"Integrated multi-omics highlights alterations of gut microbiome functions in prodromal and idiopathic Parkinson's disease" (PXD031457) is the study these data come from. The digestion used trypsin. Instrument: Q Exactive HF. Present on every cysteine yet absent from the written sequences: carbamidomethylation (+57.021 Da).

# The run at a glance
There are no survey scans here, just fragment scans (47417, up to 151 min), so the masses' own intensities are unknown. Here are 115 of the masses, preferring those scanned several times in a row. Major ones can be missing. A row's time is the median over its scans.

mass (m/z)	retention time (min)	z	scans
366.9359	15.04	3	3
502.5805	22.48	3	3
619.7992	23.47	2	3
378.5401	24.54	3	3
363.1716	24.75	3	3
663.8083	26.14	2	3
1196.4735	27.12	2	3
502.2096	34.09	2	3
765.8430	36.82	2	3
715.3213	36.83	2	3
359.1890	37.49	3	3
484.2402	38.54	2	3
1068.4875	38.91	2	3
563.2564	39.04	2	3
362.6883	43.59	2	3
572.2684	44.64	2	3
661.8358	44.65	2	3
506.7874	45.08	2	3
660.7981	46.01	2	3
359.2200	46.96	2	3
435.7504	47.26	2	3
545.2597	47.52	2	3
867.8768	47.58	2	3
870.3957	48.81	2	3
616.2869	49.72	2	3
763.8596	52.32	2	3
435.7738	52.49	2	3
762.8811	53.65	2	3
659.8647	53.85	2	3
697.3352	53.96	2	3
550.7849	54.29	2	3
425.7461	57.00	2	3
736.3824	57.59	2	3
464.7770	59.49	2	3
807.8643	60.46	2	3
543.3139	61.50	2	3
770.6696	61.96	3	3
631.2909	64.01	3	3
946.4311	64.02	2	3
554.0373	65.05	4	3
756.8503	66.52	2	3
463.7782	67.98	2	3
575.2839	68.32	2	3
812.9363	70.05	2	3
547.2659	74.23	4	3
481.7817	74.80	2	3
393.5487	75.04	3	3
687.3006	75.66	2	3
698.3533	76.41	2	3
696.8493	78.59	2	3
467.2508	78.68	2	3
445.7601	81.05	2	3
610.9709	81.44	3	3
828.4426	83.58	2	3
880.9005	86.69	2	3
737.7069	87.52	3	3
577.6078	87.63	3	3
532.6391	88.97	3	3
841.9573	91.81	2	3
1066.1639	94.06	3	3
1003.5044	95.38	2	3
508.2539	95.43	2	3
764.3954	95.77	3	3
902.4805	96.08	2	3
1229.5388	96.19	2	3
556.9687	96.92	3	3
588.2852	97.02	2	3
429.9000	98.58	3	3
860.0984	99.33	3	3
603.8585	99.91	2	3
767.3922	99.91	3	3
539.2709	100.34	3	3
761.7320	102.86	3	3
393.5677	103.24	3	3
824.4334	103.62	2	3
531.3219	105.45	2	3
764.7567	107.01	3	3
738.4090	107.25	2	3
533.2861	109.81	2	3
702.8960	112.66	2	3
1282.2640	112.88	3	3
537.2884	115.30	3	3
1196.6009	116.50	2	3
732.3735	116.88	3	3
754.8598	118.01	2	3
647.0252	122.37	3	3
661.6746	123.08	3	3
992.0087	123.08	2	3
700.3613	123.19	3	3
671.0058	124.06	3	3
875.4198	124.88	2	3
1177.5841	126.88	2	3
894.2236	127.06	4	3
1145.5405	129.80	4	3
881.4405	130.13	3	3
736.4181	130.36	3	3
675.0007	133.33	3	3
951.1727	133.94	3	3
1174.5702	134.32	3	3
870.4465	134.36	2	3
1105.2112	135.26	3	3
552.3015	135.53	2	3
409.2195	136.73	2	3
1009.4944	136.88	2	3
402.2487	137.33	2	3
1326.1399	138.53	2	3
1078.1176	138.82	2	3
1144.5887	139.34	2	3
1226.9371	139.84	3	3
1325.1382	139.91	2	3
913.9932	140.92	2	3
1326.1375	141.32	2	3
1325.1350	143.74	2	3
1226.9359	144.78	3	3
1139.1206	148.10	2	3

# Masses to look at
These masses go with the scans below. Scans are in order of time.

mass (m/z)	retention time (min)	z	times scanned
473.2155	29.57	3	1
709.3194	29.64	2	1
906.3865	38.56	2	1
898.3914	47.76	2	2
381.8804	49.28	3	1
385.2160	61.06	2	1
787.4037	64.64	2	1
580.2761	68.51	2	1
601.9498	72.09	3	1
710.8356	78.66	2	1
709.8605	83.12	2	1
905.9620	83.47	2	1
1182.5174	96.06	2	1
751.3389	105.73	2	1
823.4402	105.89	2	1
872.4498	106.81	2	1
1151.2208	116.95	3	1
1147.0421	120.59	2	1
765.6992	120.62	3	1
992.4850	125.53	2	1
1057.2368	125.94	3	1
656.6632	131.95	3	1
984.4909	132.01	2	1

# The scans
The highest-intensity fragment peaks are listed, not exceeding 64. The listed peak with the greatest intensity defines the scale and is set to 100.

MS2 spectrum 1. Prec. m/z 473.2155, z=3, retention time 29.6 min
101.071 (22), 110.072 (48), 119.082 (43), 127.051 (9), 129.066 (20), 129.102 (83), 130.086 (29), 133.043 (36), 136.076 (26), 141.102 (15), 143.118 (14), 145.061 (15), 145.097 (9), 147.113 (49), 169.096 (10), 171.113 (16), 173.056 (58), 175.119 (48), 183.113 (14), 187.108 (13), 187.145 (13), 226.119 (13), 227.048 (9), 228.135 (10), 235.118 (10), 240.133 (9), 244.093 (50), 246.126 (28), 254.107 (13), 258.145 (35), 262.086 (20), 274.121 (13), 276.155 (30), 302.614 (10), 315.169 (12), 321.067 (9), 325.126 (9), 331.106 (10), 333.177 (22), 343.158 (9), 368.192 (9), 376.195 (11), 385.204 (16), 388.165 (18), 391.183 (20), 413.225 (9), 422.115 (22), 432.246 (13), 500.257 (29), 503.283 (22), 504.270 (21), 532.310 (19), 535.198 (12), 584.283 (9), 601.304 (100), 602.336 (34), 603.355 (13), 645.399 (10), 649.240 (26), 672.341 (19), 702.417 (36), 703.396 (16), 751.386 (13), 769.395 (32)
Sequences that fit:
  TCCLNPATSTHR (confident)
Annotated peaks:
mz,ion
110.072,imm. H
133.043,imm. C(cam)
175.119,y1
262.086,b2
376.195,y7-H2O 2+
385.204,y7 2+
388.165,internal-CLN
413.225,y3
422.115,b3
500.257,y4
535.198,b4
584.283,y5-NH3
601.304,y5
649.240,b5
672.341,y6
751.386,y7-H2O
769.395,y7

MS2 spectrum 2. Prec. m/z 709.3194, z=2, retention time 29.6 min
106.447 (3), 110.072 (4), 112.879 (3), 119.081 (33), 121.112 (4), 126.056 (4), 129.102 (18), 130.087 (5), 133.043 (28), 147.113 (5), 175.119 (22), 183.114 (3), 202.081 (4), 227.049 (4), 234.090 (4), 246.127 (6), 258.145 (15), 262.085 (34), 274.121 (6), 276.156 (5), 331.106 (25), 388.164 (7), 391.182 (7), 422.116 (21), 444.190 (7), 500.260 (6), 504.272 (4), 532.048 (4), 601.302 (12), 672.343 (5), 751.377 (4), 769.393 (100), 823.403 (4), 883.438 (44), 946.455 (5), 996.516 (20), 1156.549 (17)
The same neutral mass as scan 1, at another charge and at about the same time. The peaks in common include scan 1's b2, b3, y1, y4, y5, y6 and y7.
Sequences that fit:
  TCCLNPATSTHR (confident)
Annotated peaks:
mz,ion
110.072,imm. H
133.043,imm. C(cam)
175.119,y1
234.090,a2
246.127,internal-CL-CO
262.085,b2
274.121,internal-CL
388.164,internal-CLN
422.116,b3
500.260,y4
601.302,y5
672.343,y6
751.377,y7-H2O
769.393,y7
883.438,y8
996.516,y9
1156.549,y10

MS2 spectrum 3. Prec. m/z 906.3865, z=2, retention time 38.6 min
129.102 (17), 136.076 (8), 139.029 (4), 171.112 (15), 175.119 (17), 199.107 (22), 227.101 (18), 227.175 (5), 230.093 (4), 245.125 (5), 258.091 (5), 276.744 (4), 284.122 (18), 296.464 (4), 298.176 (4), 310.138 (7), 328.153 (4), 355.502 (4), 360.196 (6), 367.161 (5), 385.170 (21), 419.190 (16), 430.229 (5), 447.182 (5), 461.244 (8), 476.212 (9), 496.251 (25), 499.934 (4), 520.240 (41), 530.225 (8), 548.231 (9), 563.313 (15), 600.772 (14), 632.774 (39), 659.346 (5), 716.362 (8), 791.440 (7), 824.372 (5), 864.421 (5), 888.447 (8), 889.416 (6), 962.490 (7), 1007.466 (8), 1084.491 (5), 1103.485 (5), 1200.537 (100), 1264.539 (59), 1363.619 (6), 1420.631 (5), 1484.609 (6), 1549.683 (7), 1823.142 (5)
Sequences that fit:
  TPEGYPCGSM[Oxidation]GPTTANR (confident)
Annotated peaks:
mz,ion
136.076,imm. Y
171.112,a2
175.119,y1
199.107,b2
284.122,internal-PEG
310.138,b3-H2O
328.153,b3
360.196,y3
367.161,b4-H2O
385.170,b4
461.244,y4
520.240,a5
530.225,b5-H2O
548.231,b5
600.772,y12-CH4SO 2+
632.774,y12 2+
659.346,y6
716.362,y7
1007.466,y10
1103.485,y11-CH4SO
1200.537,y12-CH4SO
1264.539,y12
1420.631,y14-CH4SO
1484.609,y14

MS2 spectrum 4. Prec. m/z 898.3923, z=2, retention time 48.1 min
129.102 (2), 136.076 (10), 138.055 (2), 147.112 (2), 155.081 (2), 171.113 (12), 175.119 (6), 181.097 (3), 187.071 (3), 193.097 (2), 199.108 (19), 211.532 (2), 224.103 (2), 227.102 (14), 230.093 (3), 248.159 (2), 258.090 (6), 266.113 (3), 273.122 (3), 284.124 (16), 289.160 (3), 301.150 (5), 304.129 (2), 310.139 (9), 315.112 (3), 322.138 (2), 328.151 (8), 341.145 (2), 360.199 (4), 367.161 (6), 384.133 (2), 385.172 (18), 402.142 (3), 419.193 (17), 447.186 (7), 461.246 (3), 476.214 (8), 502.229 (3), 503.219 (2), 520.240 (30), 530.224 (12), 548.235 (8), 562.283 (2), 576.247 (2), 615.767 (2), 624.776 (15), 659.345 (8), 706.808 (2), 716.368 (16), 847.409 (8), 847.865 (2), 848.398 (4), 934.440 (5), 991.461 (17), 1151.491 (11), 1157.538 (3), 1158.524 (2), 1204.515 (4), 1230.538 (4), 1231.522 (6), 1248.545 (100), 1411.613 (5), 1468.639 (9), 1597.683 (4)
Relative to scan 3, the neutral mass is about 15.99 Da lighter. Recurring here: scan 3's b3, b4, b5, y1, y3, y4, y6 and y7. Shifted by that mass, divided by the ion's charge: that scan's y10 to 991.461, y12 to 1248.545, y12 2+ to 624.776, y14 to 1468.639.
Sequences that fit:
  TPEGYPCGSMGPTTANR (confident)
Annotated peaks:
mz,ion
136.076,imm. Y
155.081,internal-GP
171.113,a2
175.119,y1
181.097,b2-H2O
187.071,internal-EG
199.108,b2
227.102,internal-PE
230.093,internal-PC-CO
258.090,internal-PC
266.113,internal-PEG-H2O
284.124,internal-PEG
289.160,y2
310.139,b3-H2O
315.112,internal-PCG
328.151,b3
360.199,y3
367.161,b4-H2O
385.172,b4
402.142,internal-PCGS
447.186,internal-PEGY
461.246,y4
520.240,a5
530.224,b5-H2O
548.235,b5
576.247,y11 2+
615.767,y12-H2O 2+
624.776,y12 2+
659.345,y6
716.368,y7
847.409,y8
847.865,y16 2+
934.440,y9
991.461,y10
1151.491,y11
1230.538,y12-H2O
1231.522,y12-NH3
1248.545,y12
1411.613,y13
1468.639,y14
1597.683,y15

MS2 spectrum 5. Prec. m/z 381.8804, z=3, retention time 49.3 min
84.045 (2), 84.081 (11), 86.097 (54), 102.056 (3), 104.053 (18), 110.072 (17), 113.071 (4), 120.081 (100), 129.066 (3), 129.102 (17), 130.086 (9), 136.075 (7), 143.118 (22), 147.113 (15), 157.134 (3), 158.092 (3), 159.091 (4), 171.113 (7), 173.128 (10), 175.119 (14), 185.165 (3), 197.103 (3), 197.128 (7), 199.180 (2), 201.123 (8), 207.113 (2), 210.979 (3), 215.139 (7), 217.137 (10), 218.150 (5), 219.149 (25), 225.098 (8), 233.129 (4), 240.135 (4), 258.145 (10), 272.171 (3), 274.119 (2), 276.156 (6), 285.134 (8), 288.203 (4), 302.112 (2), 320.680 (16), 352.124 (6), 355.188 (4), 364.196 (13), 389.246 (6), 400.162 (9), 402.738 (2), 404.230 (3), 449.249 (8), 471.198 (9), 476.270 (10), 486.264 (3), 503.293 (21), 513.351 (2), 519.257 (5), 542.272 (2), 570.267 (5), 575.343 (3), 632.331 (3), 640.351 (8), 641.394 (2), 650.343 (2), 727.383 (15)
Sequences that fit:
  FVGLSHNTLR (confident)
Annotated peaks:
mz,ion
86.097,imm. L/I
110.072,imm. H
120.081,imm. F
143.118,internal-GL-CO
158.092,y1-NH3
171.113,internal-GL
173.128,internal-LS-CO
175.119,y1
197.103,internal-SH-CO
197.128,internal-TL-H2O
201.123,internal-LS
215.139,internal-TL
219.149,a2
225.098,internal-SH
240.135,internal-GLS-H2O
258.145,internal-GLS
288.203,y2
320.680,y5 2+
355.188,y6-H2O 2+
364.196,y6 2+
389.246,y3
449.249,y8 2+
503.293,y4
640.351,y5
727.383,y6

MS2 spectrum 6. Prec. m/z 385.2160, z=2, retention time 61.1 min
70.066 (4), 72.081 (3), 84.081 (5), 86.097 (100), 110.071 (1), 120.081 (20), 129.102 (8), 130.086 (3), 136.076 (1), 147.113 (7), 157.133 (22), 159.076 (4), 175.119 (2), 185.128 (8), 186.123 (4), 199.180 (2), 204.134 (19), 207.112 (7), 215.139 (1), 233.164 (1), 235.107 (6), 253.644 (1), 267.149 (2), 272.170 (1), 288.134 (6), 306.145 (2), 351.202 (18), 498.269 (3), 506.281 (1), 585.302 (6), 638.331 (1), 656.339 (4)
Sequences that fit:
  LASFFGK (confident)
Annotated peaks:
mz,ion
84.081,imm. K-NH3
86.097,imm. L/I
120.081,imm. F
129.102,y1-H2O
130.086,y1-NH3
147.113,y1
157.133,a2
159.076,internal-AS
185.128,b2
186.123,y2-H2O
204.134,y2
207.112,internal-SF-CO
235.107,internal-SF
288.134,internal-ASF-H2O
306.145,internal-ASF
351.202,y3
498.269,y4
585.302,y5
638.331,y6-H2O
656.339,y6

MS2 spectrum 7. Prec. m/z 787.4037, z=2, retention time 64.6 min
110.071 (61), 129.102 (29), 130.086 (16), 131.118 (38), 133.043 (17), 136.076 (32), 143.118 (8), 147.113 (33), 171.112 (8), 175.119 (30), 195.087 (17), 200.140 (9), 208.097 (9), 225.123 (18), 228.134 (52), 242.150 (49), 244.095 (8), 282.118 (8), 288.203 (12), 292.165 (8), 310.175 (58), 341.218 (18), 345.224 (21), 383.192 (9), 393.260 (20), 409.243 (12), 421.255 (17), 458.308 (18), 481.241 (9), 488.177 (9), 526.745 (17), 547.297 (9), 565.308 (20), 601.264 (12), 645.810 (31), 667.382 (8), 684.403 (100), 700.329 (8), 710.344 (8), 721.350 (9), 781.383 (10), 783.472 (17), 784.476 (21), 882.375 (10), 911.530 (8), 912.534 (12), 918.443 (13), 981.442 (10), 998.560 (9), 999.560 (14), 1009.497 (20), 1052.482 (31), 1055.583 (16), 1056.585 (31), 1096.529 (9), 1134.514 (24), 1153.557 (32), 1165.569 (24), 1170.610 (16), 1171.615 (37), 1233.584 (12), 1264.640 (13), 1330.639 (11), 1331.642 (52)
Sequences that fit:
  LGIHGSPTCELVYK (confident)
Annotated peaks:
mz,ion
110.071,imm. H
129.102,y1-H2O
130.086,y1-NH3
133.043,imm. C(cam)
136.076,imm. Y
143.118,a2
147.113,y1
171.112,b2
282.118,internal-HGS
292.165,y2-H2O
310.175,y2
393.260,a4
409.243,y3
421.255,b4
488.177,internal-PTCE
526.745,b10 2+
547.297,b6-H2O
565.308,b6
601.264,internal-PTCEL
645.810,y11 2+
700.329,internal-PTCELV
1009.497,y8
1052.482,b10
1096.529,y9
1153.557,y10
1165.569,b11
1264.640,b12

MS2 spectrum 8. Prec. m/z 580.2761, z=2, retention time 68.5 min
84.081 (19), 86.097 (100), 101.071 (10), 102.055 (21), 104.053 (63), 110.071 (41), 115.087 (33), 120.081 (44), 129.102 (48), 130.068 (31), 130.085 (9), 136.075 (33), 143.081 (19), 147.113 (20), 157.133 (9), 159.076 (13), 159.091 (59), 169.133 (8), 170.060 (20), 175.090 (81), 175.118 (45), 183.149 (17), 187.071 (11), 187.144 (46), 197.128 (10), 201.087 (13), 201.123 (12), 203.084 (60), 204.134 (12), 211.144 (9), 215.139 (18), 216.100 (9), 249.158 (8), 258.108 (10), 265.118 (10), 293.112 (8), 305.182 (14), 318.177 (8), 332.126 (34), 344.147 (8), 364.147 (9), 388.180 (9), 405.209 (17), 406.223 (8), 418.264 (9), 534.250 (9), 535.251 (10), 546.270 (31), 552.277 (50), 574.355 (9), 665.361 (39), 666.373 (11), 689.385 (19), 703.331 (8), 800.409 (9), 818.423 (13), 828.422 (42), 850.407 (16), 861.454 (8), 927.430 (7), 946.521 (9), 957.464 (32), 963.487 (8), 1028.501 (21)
Sequences that fit:
  MAEYIFTER (confident)
Annotated peaks:
mz,ion
86.097,imm. L/I
102.055,imm. E
104.053,imm. M
120.081,imm. F
136.075,imm. Y
175.090,a2
175.118,y1
201.087,internal-AE
203.084,b2
265.118,internal-EY-CO
293.112,internal-EY
332.126,b3
364.147,internal-AEY
388.180,y3-NH3
405.209,y3
535.251,y4-NH3
552.277,y4
665.361,y5
828.422,y6
957.464,y7
1028.501,y8

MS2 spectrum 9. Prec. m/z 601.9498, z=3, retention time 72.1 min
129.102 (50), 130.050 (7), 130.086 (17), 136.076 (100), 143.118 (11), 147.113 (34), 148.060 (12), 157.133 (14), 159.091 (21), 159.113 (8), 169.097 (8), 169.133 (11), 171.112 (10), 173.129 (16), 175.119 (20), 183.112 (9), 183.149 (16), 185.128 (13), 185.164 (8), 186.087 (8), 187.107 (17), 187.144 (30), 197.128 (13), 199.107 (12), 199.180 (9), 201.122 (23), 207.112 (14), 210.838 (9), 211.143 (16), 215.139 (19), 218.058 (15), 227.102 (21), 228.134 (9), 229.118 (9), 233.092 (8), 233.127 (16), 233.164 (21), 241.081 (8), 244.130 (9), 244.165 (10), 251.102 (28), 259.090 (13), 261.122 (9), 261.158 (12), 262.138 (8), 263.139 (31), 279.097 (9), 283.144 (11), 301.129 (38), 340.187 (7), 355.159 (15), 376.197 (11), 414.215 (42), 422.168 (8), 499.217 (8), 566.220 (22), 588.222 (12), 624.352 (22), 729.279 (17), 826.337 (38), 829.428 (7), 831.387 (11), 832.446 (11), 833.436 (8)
Sequences that fit:
  YHIPLPEQPYGSCDK (likely)
  YHLPLPEQPYGSCDK (unlikely)
The I/L forms fit the peaks equally well.
Annotated peaks, taking the likeliest candidate:
mz,ion
129.102,y1-H2O
130.086,y1-NH3
136.076,imm. Y
147.113,y1
244.130,y2-H2O
262.138,y2
301.129,b2
340.187,internal-LPE
355.159,internal-PEQ
414.215,b3
422.168,y3
566.220,y5
624.352,b5
729.279,y6
826.337,y7
832.446,b7-H2O

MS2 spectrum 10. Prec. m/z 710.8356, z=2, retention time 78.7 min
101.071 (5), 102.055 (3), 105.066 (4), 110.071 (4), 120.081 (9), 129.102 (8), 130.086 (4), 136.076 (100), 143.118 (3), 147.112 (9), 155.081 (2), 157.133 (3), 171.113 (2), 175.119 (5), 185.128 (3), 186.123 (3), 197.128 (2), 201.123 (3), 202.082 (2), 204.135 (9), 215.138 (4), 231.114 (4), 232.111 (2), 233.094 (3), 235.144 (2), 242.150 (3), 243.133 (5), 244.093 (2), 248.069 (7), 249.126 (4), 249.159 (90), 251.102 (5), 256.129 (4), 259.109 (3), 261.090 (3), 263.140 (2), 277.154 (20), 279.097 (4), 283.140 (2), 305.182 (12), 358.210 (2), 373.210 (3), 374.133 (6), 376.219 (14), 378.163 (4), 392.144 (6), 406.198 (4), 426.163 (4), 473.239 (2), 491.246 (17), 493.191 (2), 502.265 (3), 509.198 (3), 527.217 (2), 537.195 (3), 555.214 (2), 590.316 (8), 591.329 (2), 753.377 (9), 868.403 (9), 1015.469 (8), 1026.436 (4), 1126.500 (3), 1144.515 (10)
Sequences that fit:
  YIEFDYVDATGK (confident)
Annotated peaks:
mz,ion
102.055,imm. E
120.081,imm. F
129.102,y1-H2O
130.086,y1-NH3
136.076,imm. Y
147.112,y1
186.123,y2-H2O
204.135,y2
215.138,internal-IE-CO
235.144,internal-YV-CO
243.133,internal-IE
249.159,a2
251.102,internal-DY-CO
263.140,internal-YV
277.154,b2
279.097,internal-DY
305.182,y3
358.210,y4-H2O
374.133,internal-EFD-H2O
376.219,y4
378.163,internal-DYV
392.144,internal-EFD
406.198,b3
426.163,internal-FDY
473.239,y5-H2O
491.246,y5
493.191,internal-DYVD
590.316,y6
753.377,y7
868.403,y8
1015.469,y9
1126.500,y10-H2O
1144.515,y10

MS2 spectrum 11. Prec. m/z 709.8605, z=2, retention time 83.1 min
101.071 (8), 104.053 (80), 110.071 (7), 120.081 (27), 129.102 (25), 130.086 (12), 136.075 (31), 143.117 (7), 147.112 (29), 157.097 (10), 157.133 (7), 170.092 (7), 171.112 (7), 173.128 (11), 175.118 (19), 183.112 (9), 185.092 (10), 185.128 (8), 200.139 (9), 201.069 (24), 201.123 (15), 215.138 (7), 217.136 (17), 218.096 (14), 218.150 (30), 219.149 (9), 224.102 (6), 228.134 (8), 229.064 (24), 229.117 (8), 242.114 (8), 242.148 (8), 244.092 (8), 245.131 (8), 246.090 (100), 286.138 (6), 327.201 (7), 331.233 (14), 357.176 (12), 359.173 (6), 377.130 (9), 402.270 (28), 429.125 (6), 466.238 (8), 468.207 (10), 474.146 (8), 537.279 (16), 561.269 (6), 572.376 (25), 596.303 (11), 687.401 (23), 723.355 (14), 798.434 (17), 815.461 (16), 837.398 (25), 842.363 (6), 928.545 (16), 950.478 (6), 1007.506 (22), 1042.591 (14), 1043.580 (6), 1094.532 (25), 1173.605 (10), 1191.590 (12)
Sequences that fit: none found

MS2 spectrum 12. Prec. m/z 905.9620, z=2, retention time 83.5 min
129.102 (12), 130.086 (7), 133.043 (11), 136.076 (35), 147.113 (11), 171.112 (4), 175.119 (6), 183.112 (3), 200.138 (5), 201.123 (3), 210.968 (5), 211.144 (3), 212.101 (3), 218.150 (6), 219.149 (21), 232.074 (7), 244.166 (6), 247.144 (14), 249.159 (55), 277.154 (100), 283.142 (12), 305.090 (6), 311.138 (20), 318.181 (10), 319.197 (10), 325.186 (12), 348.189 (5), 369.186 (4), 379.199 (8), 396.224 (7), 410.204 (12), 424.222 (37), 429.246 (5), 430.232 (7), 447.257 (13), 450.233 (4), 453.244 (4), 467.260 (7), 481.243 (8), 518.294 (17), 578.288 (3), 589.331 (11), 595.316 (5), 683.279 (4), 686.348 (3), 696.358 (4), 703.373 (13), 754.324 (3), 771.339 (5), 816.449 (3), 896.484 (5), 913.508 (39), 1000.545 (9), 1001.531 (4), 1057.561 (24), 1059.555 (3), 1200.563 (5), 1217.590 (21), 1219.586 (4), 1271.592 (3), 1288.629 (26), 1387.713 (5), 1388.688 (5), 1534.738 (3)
Sequences that fit:
  IYFVACGSPLNAAQTAK (confident)
Annotated peaks:
mz,ion
129.102,y1-H2O
130.086,y1-NH3
133.043,imm. C(cam)
136.076,imm. Y
147.113,y1
171.112,internal-VA
200.138,y2-H2O
201.123,y2-NH3
211.144,internal-PL
218.150,y2
219.149,internal-FV-CO
232.074,internal-AC
247.144,internal-FV
249.159,a2
277.154,b2
283.142,internal-YF-CO
305.090,internal-CGS
311.138,internal-YF
318.181,internal-FVA
319.197,y3
325.186,internal-PLN
396.224,a3
410.204,internal-YFV
424.222,b3
429.246,y4-H2O
430.232,y4-NH3
447.257,y4
467.260,internal-PLNAA
481.243,internal-YFVA
518.294,y5
589.331,y6
595.316,internal-PLNAAQ
686.348,y7-NH3
703.373,y7
816.449,y8
896.484,y9-NH3
913.508,y9
1000.545,y10
1057.561,y11
1200.563,y12-NH3
1217.590,y12
1271.592,y13-NH3
1288.629,y13

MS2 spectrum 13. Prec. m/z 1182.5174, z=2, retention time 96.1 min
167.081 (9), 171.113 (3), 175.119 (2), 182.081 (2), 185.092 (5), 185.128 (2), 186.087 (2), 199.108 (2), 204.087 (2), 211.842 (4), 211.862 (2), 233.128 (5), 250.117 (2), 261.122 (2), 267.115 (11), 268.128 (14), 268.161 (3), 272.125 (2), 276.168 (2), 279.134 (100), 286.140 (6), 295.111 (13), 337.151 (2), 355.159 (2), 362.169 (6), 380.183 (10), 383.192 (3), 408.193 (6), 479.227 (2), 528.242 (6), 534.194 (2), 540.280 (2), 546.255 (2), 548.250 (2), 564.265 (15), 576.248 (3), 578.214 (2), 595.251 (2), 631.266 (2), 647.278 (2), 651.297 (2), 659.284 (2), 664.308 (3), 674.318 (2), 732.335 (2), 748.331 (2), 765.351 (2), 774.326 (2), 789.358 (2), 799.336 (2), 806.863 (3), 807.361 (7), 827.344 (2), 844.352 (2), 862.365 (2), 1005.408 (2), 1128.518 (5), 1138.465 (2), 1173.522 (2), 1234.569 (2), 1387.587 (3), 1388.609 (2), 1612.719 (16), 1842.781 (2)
Sequences that fit:
  MYIANATGCSSIWGNSSPSTPY (probable)
Annotated peaks:
mz,ion
167.081,internal-SP-H2O
171.113,internal-TP-CO
182.081,y1
185.092,internal-SP
185.128,internal-IA
186.087,internal-AN
199.108,internal-TP
261.122,y2-H2O
267.115,a2
268.128,internal-PST-H2O
272.125,internal-SSP
279.134,y2
286.140,internal-PST
295.111,b2
362.169,y3-H2O
380.183,y3
383.192,internal-PSTP
408.193,b3
479.227,b4
546.255,y5-H2O
564.265,y5
576.248,b5-NH3
647.278,b6-NH3
651.297,y6
664.308,b6
748.331,b7-NH3
765.351,b7
1138.465,b11-H2O
1173.522,prec-H2O 2+

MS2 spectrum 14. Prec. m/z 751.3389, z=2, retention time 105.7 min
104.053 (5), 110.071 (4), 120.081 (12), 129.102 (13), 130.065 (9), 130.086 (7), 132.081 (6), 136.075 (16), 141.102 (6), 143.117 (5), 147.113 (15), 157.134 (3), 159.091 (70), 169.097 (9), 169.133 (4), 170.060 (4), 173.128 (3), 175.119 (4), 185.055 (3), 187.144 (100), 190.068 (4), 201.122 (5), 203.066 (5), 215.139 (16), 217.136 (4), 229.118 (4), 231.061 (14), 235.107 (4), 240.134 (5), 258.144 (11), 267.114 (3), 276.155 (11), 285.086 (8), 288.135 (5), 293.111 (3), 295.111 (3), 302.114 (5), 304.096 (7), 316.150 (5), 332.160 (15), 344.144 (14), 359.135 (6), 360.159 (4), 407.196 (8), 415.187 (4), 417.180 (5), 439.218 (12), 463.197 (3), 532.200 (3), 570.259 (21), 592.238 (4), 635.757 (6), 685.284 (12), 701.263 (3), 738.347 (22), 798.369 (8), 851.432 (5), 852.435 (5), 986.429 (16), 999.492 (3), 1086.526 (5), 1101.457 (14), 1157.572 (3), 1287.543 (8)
Sequences that fit:
  TLWDGMIDMYEK (confident)
Annotated peaks:
mz,ion
104.053,imm. M
129.102,y1-H2O
130.086,y1-NH3
136.075,imm. Y
147.113,y1
159.091,imm. W
187.144,a2
201.122,internal-ID-CO
215.139,b2
229.118,internal-ID
258.144,y2-H2O
267.114,internal-MY-CO
276.155,y2
293.111,internal-YE
295.111,internal-MY
302.114,internal-WD
304.096,internal-DGM
359.135,internal-WDG
360.159,internal-MID
417.180,internal-DGMI
439.218,y3
570.259,y4
635.757,y10-NH3 2+
685.284,y5
798.369,y6
986.429,y8
1101.457,y9
1287.543,y10
Looks chimeric with: DDIASFLPAYMEK [z=2] - b2 231.061, b3 344.144, y3 407.196, y6 738.347, y7 851.432

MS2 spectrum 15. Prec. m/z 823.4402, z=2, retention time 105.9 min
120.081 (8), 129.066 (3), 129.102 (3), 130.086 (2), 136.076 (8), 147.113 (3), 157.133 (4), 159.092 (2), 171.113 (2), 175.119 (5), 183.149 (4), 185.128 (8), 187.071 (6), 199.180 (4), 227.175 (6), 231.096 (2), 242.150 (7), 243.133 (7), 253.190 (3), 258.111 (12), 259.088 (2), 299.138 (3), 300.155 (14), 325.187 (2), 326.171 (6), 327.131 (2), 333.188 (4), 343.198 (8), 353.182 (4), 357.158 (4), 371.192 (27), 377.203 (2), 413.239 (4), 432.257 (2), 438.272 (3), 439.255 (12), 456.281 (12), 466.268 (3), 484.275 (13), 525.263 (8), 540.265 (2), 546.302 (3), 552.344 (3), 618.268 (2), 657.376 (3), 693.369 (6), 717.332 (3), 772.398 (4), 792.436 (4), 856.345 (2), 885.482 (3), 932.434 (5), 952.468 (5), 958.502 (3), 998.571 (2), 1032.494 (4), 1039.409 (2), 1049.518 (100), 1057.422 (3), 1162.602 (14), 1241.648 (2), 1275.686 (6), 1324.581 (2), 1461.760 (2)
Sequences that fit:
  IAGELLPCVFNVSAR (confident)
Annotated peaks:
mz,ion
120.081,imm. F
129.066,internal-AG
157.133,a2
175.119,y1
185.128,b2
187.071,internal-GE
199.180,internal-LL-CO
227.175,internal-LL
242.150,b3
243.133,internal-EL
300.155,internal-GEL
333.188,y3
343.198,a4
353.182,b4-H2O
357.158,internal-PCV
371.192,b4
413.239,internal-GELL
432.257,y4
456.281,a5
466.268,b5-H2O
484.275,b5
525.263,y9 2+
546.302,y5
618.268,internal-PCVFN
693.369,y6
792.436,y7
952.468,y8
1032.494,y9-NH3
1049.518,y9
1162.602,y10
1275.686,y11
1461.760,y13

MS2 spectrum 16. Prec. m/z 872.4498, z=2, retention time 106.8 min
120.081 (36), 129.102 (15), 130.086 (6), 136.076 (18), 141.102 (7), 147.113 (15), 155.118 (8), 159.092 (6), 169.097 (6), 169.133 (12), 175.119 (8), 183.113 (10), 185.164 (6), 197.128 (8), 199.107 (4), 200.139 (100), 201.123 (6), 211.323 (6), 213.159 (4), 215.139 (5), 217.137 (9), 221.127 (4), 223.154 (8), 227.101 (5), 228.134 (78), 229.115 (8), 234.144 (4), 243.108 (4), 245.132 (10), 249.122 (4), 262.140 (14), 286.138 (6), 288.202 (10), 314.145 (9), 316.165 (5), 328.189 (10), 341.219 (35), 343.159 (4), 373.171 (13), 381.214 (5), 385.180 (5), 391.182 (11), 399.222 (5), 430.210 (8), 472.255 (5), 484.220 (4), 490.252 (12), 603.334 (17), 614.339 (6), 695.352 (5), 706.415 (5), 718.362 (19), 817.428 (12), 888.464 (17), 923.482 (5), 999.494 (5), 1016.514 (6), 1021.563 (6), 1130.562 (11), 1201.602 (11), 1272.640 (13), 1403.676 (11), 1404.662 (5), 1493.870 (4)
Sequences that fit:
  NIIMAANQAVDLVEDK (confident)
Annotated peaks:
mz,ion
129.102,y1-H2O
130.086,y1-NH3
147.113,y1
185.164,internal-LV-CO
200.139,a2
213.159,internal-LV
217.137,internal-IM-CO
228.134,b2
243.108,internal-NQ
245.132,internal-IM
262.140,y2
286.138,internal-AVD
314.145,internal-ANQ
316.165,internal-IMA
341.219,b3
373.171,y3-H2O
385.180,internal-AANQ
391.182,y3
399.222,internal-AVDL
472.255,b4
490.252,y4
603.334,y5
614.339,b6
718.362,y6
817.428,y7
888.464,y8
999.494,y9-NH3
1016.514,y9
1130.562,y10
1201.602,y11
1272.640,y12
1403.676,y13

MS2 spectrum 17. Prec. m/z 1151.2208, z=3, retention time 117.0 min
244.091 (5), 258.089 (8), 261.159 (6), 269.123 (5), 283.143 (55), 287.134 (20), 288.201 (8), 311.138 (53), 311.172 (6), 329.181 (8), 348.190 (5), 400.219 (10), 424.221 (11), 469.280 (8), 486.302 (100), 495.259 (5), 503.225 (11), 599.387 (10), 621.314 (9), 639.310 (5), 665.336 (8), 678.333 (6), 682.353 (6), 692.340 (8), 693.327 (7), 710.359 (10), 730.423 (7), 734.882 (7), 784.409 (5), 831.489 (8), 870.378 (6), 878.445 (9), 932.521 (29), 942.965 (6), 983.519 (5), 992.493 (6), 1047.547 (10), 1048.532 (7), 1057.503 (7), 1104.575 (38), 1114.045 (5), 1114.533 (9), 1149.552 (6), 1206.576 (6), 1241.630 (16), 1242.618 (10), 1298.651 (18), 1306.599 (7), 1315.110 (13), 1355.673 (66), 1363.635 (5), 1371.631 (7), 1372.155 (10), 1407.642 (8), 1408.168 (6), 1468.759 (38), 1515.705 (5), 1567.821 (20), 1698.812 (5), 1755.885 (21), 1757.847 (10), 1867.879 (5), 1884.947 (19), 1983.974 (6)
Sequences that fit:
  YFLSQALGCNANEVEGMVIGGHGDTTMIPLTR (confident)
Annotated peaks:
mz,ion
244.091,internal-NE
261.159,internal-FL
269.123,internal-SQA-H2O
283.143,a2
287.134,internal-SQA
311.138,b2
311.172,internal-LSQ-H2O
329.181,internal-LSQ
348.190,internal-FLS
400.219,internal-LSQA
424.221,b3
469.280,y4-NH3
486.302,y4
599.387,y5
621.314,y11 2+
639.310,b5
678.333,y13 2+
682.353,a6
692.340,b6-H2O
693.327,b6-NH3
710.359,b6
730.423,y6
734.882,y14 2+
784.409,y15 2+
878.445,y17 2+
932.521,y8
942.965,y18 2+
992.493,y19 2+
1047.547,y9
1104.575,y10
1114.045,y21 2+
1149.552,y22 2+
1206.576,y23 2+
1241.630,y11
1298.651,y12
1306.599,y25-NH3 2+
1315.110,y25 2+
1355.673,y13
1371.631,y26 2+
1468.759,y14
1567.821,y15
1755.885,y17
1867.879,y18-NH3
1884.947,y18
1983.974,y19

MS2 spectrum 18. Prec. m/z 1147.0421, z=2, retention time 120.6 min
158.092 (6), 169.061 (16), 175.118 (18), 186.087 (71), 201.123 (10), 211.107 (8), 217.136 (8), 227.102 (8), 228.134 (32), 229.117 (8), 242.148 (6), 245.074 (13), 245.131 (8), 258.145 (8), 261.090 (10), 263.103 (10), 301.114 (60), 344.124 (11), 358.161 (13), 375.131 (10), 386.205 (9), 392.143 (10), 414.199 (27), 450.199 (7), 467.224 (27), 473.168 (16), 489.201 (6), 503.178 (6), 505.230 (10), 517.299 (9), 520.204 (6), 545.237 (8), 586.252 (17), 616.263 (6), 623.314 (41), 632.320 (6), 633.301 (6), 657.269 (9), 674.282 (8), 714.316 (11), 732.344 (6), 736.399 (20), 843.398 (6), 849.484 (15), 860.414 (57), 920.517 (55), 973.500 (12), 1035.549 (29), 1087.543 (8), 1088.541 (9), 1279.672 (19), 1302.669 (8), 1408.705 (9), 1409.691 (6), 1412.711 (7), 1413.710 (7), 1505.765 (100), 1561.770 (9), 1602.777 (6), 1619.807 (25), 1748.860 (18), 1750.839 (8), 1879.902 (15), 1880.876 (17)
Sequences that fit:
  NADIMENPEMLDALIGVYER (confident)
Annotated peaks:
mz,ion
158.092,a2
169.061,b2-NH3
175.118,y1
186.087,b2
201.123,internal-DI-CO
217.136,internal-IM-CO
227.102,internal-PE
229.117,internal-DI
245.131,internal-IM
261.090,internal-ME
301.114,b3
375.131,internal-MEN
386.205,a4
414.199,b4
450.199,y3-NH3
467.224,y3
489.201,internal-DIME
545.237,b5
586.252,internal-PEMLD
623.314,y5
674.282,b6
736.399,y6
849.484,y7
920.517,y8
1035.549,y9
1279.672,y11
1408.705,y12
1505.765,y13
1602.777,y14-NH3
1619.807,y14
1748.860,y15
1879.902,y16

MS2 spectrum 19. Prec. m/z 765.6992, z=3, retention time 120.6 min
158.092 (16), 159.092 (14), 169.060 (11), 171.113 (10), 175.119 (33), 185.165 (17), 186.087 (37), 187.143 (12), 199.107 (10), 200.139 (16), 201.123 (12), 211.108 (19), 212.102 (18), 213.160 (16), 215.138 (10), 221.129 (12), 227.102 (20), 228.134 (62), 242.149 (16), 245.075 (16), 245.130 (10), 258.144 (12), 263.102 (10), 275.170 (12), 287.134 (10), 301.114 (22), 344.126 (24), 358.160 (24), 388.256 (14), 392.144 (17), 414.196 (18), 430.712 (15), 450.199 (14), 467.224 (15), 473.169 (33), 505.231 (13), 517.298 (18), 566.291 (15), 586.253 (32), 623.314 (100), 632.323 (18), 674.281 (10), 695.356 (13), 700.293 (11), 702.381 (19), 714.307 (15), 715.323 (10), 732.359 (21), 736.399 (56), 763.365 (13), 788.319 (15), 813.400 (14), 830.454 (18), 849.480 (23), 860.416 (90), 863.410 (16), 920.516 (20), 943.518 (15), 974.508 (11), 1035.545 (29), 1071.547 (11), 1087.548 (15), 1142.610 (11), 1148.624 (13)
Sequences that fit:
  NADIMENPEMLDALIGVYER at M+2 (confident)
Annotated peaks:
mz,ion
158.092,a2
169.060,b2-NH3
175.119,y1
186.087,b2
287.134,y2-NH3
301.114,b3
414.196,b4
450.199,y3-NH3
467.224,y3
566.291,y4
586.253,internal-PEMLD
623.314,y5
674.281,b6
736.399,y6
788.319,b7
849.480,y7
920.516,y8
1035.545,y9
1148.624,y10

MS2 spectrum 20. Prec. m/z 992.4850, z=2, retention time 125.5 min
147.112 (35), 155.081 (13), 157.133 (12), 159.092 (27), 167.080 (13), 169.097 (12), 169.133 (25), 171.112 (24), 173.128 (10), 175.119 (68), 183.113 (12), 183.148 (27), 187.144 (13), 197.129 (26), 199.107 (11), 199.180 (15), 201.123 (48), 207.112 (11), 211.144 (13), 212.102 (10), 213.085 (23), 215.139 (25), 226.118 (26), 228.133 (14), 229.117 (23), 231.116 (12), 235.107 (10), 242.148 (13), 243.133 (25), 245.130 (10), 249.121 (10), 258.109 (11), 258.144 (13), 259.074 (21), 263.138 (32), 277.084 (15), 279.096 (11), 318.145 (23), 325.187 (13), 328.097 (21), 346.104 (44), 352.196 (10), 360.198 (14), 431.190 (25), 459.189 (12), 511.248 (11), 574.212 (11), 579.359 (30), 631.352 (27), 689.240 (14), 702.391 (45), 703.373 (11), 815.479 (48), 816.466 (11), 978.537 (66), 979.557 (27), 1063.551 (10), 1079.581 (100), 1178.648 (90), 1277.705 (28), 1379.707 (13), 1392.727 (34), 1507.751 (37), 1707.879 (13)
Sequences that fit:
  EM[Oxidation]SLDDVVTYIATAVANR (confident)
Annotated peaks:
mz,ion
171.112,internal-AV
173.128,internal-SL-CO
175.119,y1
183.113,internal-SL-H2O
201.123,internal-SL
213.085,b2-CH4SO
229.117,internal-LD
242.148,internal-AVA
259.074,b2-H2O
277.084,b2
346.104,b3-H2O
360.198,y3
459.189,b4-H2O
574.212,b5-H2O
631.352,y6
689.240,b6-H2O
702.391,y7
815.479,y8
978.537,y9
1079.581,y10
1178.648,y11
1277.705,y12
1392.727,y13
1507.751,y14
1707.879,y16

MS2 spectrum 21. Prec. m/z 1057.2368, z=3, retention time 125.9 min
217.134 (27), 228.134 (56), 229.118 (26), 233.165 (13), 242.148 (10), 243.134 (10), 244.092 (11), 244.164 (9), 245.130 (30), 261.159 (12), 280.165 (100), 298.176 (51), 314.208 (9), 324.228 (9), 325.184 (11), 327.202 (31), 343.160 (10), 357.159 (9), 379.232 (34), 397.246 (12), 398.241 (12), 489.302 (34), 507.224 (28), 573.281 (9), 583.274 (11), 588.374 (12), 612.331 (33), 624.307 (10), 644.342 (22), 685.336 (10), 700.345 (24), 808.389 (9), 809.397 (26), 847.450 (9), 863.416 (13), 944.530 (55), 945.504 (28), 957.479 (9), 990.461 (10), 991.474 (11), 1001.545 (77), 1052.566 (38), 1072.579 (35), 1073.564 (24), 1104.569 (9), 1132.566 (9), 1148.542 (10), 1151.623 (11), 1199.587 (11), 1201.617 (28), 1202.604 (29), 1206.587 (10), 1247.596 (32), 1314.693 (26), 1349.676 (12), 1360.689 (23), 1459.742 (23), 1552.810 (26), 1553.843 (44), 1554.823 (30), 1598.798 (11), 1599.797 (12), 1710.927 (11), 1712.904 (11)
Sequences that fit:
  IGMTQIFNADGVLVPVTVLEAGPCVVTQIK (probable)
Annotated peaks:
mz,ion
244.092,internal-ADG
280.165,internal-PVT-H2O
298.176,internal-PVT
314.208,internal-TVL
343.160,internal-ADGV
357.159,internal-PCV
397.246,internal-VPVT
489.302,y4
588.374,y5
644.342,b6
685.336,internal-PCVVTQ
847.450,y16-NH3 2+
944.530,y8
1001.545,y9
1072.579,y10
1148.542,b11
1201.617,y11
1247.596,b12
1314.693,y12
1360.689,b13
1459.742,b14
1710.927,y16

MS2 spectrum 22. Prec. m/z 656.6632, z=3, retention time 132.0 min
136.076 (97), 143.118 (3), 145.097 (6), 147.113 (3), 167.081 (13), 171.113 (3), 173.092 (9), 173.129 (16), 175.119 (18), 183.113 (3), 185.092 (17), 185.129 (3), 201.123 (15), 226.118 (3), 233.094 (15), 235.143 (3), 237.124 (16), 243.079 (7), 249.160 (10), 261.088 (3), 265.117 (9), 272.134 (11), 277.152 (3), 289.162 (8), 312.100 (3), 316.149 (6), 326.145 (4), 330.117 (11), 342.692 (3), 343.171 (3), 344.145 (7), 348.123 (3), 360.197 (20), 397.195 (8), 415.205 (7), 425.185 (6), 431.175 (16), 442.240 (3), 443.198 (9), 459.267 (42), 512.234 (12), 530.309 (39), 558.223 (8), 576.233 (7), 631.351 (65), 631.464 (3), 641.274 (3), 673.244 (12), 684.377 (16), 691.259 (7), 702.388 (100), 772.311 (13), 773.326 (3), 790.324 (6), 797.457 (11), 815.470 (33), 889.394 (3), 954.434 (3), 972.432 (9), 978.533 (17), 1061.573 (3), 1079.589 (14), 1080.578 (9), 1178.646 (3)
Relative to scan 20, this peptide measures about 15.99 Da lighter. Recurring here: scan 20's y1, y3, y6, y7, y8, y9, y10 and y11. Shifted by that mass: that scan's b2 to 261.088.
Sequences that fit:
  EMSLDDVVTYIATAVANR (confident)
Annotated peaks:
mz,ion
136.076,imm. Y
143.118,internal-AV-CO
145.097,internal-AT-CO
171.113,internal-AV
173.092,internal-AT
173.129,internal-SL-CO
175.119,y1
183.113,internal-SL-H2O
185.129,internal-IA
201.123,internal-SL
233.094,a2
237.124,internal-TY-CO
243.079,b2-H2O
249.160,internal-YI-CO
261.088,b2
265.117,internal-TY
272.134,y2-NH3
277.152,internal-YI
289.162,y2
316.149,internal-SLD
342.692,y7-H2O 2+
343.171,y3-NH3
344.145,internal-LDD
348.123,b3
360.197,y3
431.175,internal-SLDD
442.240,y4-NH3
443.198,b4-H2O
459.267,y4
530.309,y5
558.223,b5-H2O
576.233,b5
631.351,y6
673.244,b6-H2O
684.377,y7-H2O
691.259,b6
702.388,y7
772.311,b7-H2O
790.324,b7
797.457,y8-H2O
815.470,y8
889.394,b8
972.432,b9-H2O
978.533,y9
1061.573,y10-H2O
1079.589,y10
1178.646,y11

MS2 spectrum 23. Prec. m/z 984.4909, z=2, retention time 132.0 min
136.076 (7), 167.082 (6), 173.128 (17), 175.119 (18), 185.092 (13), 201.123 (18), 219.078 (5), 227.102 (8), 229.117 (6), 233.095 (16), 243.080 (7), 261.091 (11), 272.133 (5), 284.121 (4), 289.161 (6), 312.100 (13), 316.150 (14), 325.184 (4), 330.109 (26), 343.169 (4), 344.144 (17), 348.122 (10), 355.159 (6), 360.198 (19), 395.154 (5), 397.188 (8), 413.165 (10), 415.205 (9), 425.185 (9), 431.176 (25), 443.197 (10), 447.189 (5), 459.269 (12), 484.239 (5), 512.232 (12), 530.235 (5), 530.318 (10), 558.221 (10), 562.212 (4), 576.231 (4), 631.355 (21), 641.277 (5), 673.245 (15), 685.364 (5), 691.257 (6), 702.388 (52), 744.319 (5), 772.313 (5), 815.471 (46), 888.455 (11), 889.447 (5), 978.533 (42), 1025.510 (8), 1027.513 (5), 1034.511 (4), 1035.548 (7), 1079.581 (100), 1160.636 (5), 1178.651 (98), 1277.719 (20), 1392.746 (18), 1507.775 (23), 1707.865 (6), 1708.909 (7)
Same neutral mass as scan 22, at another charge and at about the same time. Recurring here: that scan's y3, y4, y6, y7, y8, y9, y10 and y11.
Sequences that fit:
  EMSLDDVVTYIATAVANR (confident)
Annotated peaks:
mz,ion
136.076,imm. Y
173.128,internal-SL-CO
175.119,y1
201.123,internal-SL
219.078,internal-MS
229.117,internal-LD
233.095,a2
243.080,b2-H2O
261.091,b2
272.133,y2-NH3
289.161,y2
316.150,internal-SLD
330.109,b3-H2O
343.169,y3-NH3
344.144,internal-LDD
348.122,b3
360.198,y3
431.176,internal-SLDD
443.197,b4-H2O
447.189,internal-MSLD
459.269,y4
558.221,b5-H2O
576.231,b5
631.355,y6
673.245,b6-H2O
685.364,y7-NH3
691.257,b6
702.388,y7
772.313,b7-H2O
815.471,y8
978.533,y9
1079.581,y10
1160.636,y11-H2O
1178.651,y11
1277.719,y12
1392.746,y13
1507.775,y14

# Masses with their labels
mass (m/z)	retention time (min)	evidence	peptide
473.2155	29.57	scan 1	TCCLNPATSTHR
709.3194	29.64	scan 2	TCCLNPATSTHR
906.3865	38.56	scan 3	TPEGYPCGSM[Oxidation]GPTTANR
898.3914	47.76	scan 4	TPEGYPCGSMGPTTANR
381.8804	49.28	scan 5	FVGLSHNTLR
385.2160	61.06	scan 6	LASFFGK
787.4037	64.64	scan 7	LGIHGSPTCELVYK
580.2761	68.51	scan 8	MAEYIFTER
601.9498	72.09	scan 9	YHIPLPEQPYGSCDK (I or L uncertain)
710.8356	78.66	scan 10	YIEFDYVDATGK
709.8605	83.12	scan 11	unknown
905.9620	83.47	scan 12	IYFVACGSPLNAAQTAK
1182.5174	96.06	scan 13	MYIANATGCSSIWGNSSPSTPY
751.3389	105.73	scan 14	TLWDGMIDMYEK
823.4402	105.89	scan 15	IAGELLPCVFNVSAR
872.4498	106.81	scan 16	NIIMAANQAVDLVEDK
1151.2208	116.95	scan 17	YFLSQALGCNANEVEGMVIGGHGDTTMIPLTR
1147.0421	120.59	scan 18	NADIMENPEMLDALIGVYER
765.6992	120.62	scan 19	NADIMENPEMLDALIGVYER at M+2
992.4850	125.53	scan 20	EM[Oxidation]SLDDVVTYIATAVANR
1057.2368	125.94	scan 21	IGMTQIFNADGVLVPVTVLEAGPCVVTQIK
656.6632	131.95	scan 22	EMSLDDVVTYIATAVANR
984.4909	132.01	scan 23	EMSLDDVVTYIATAVANR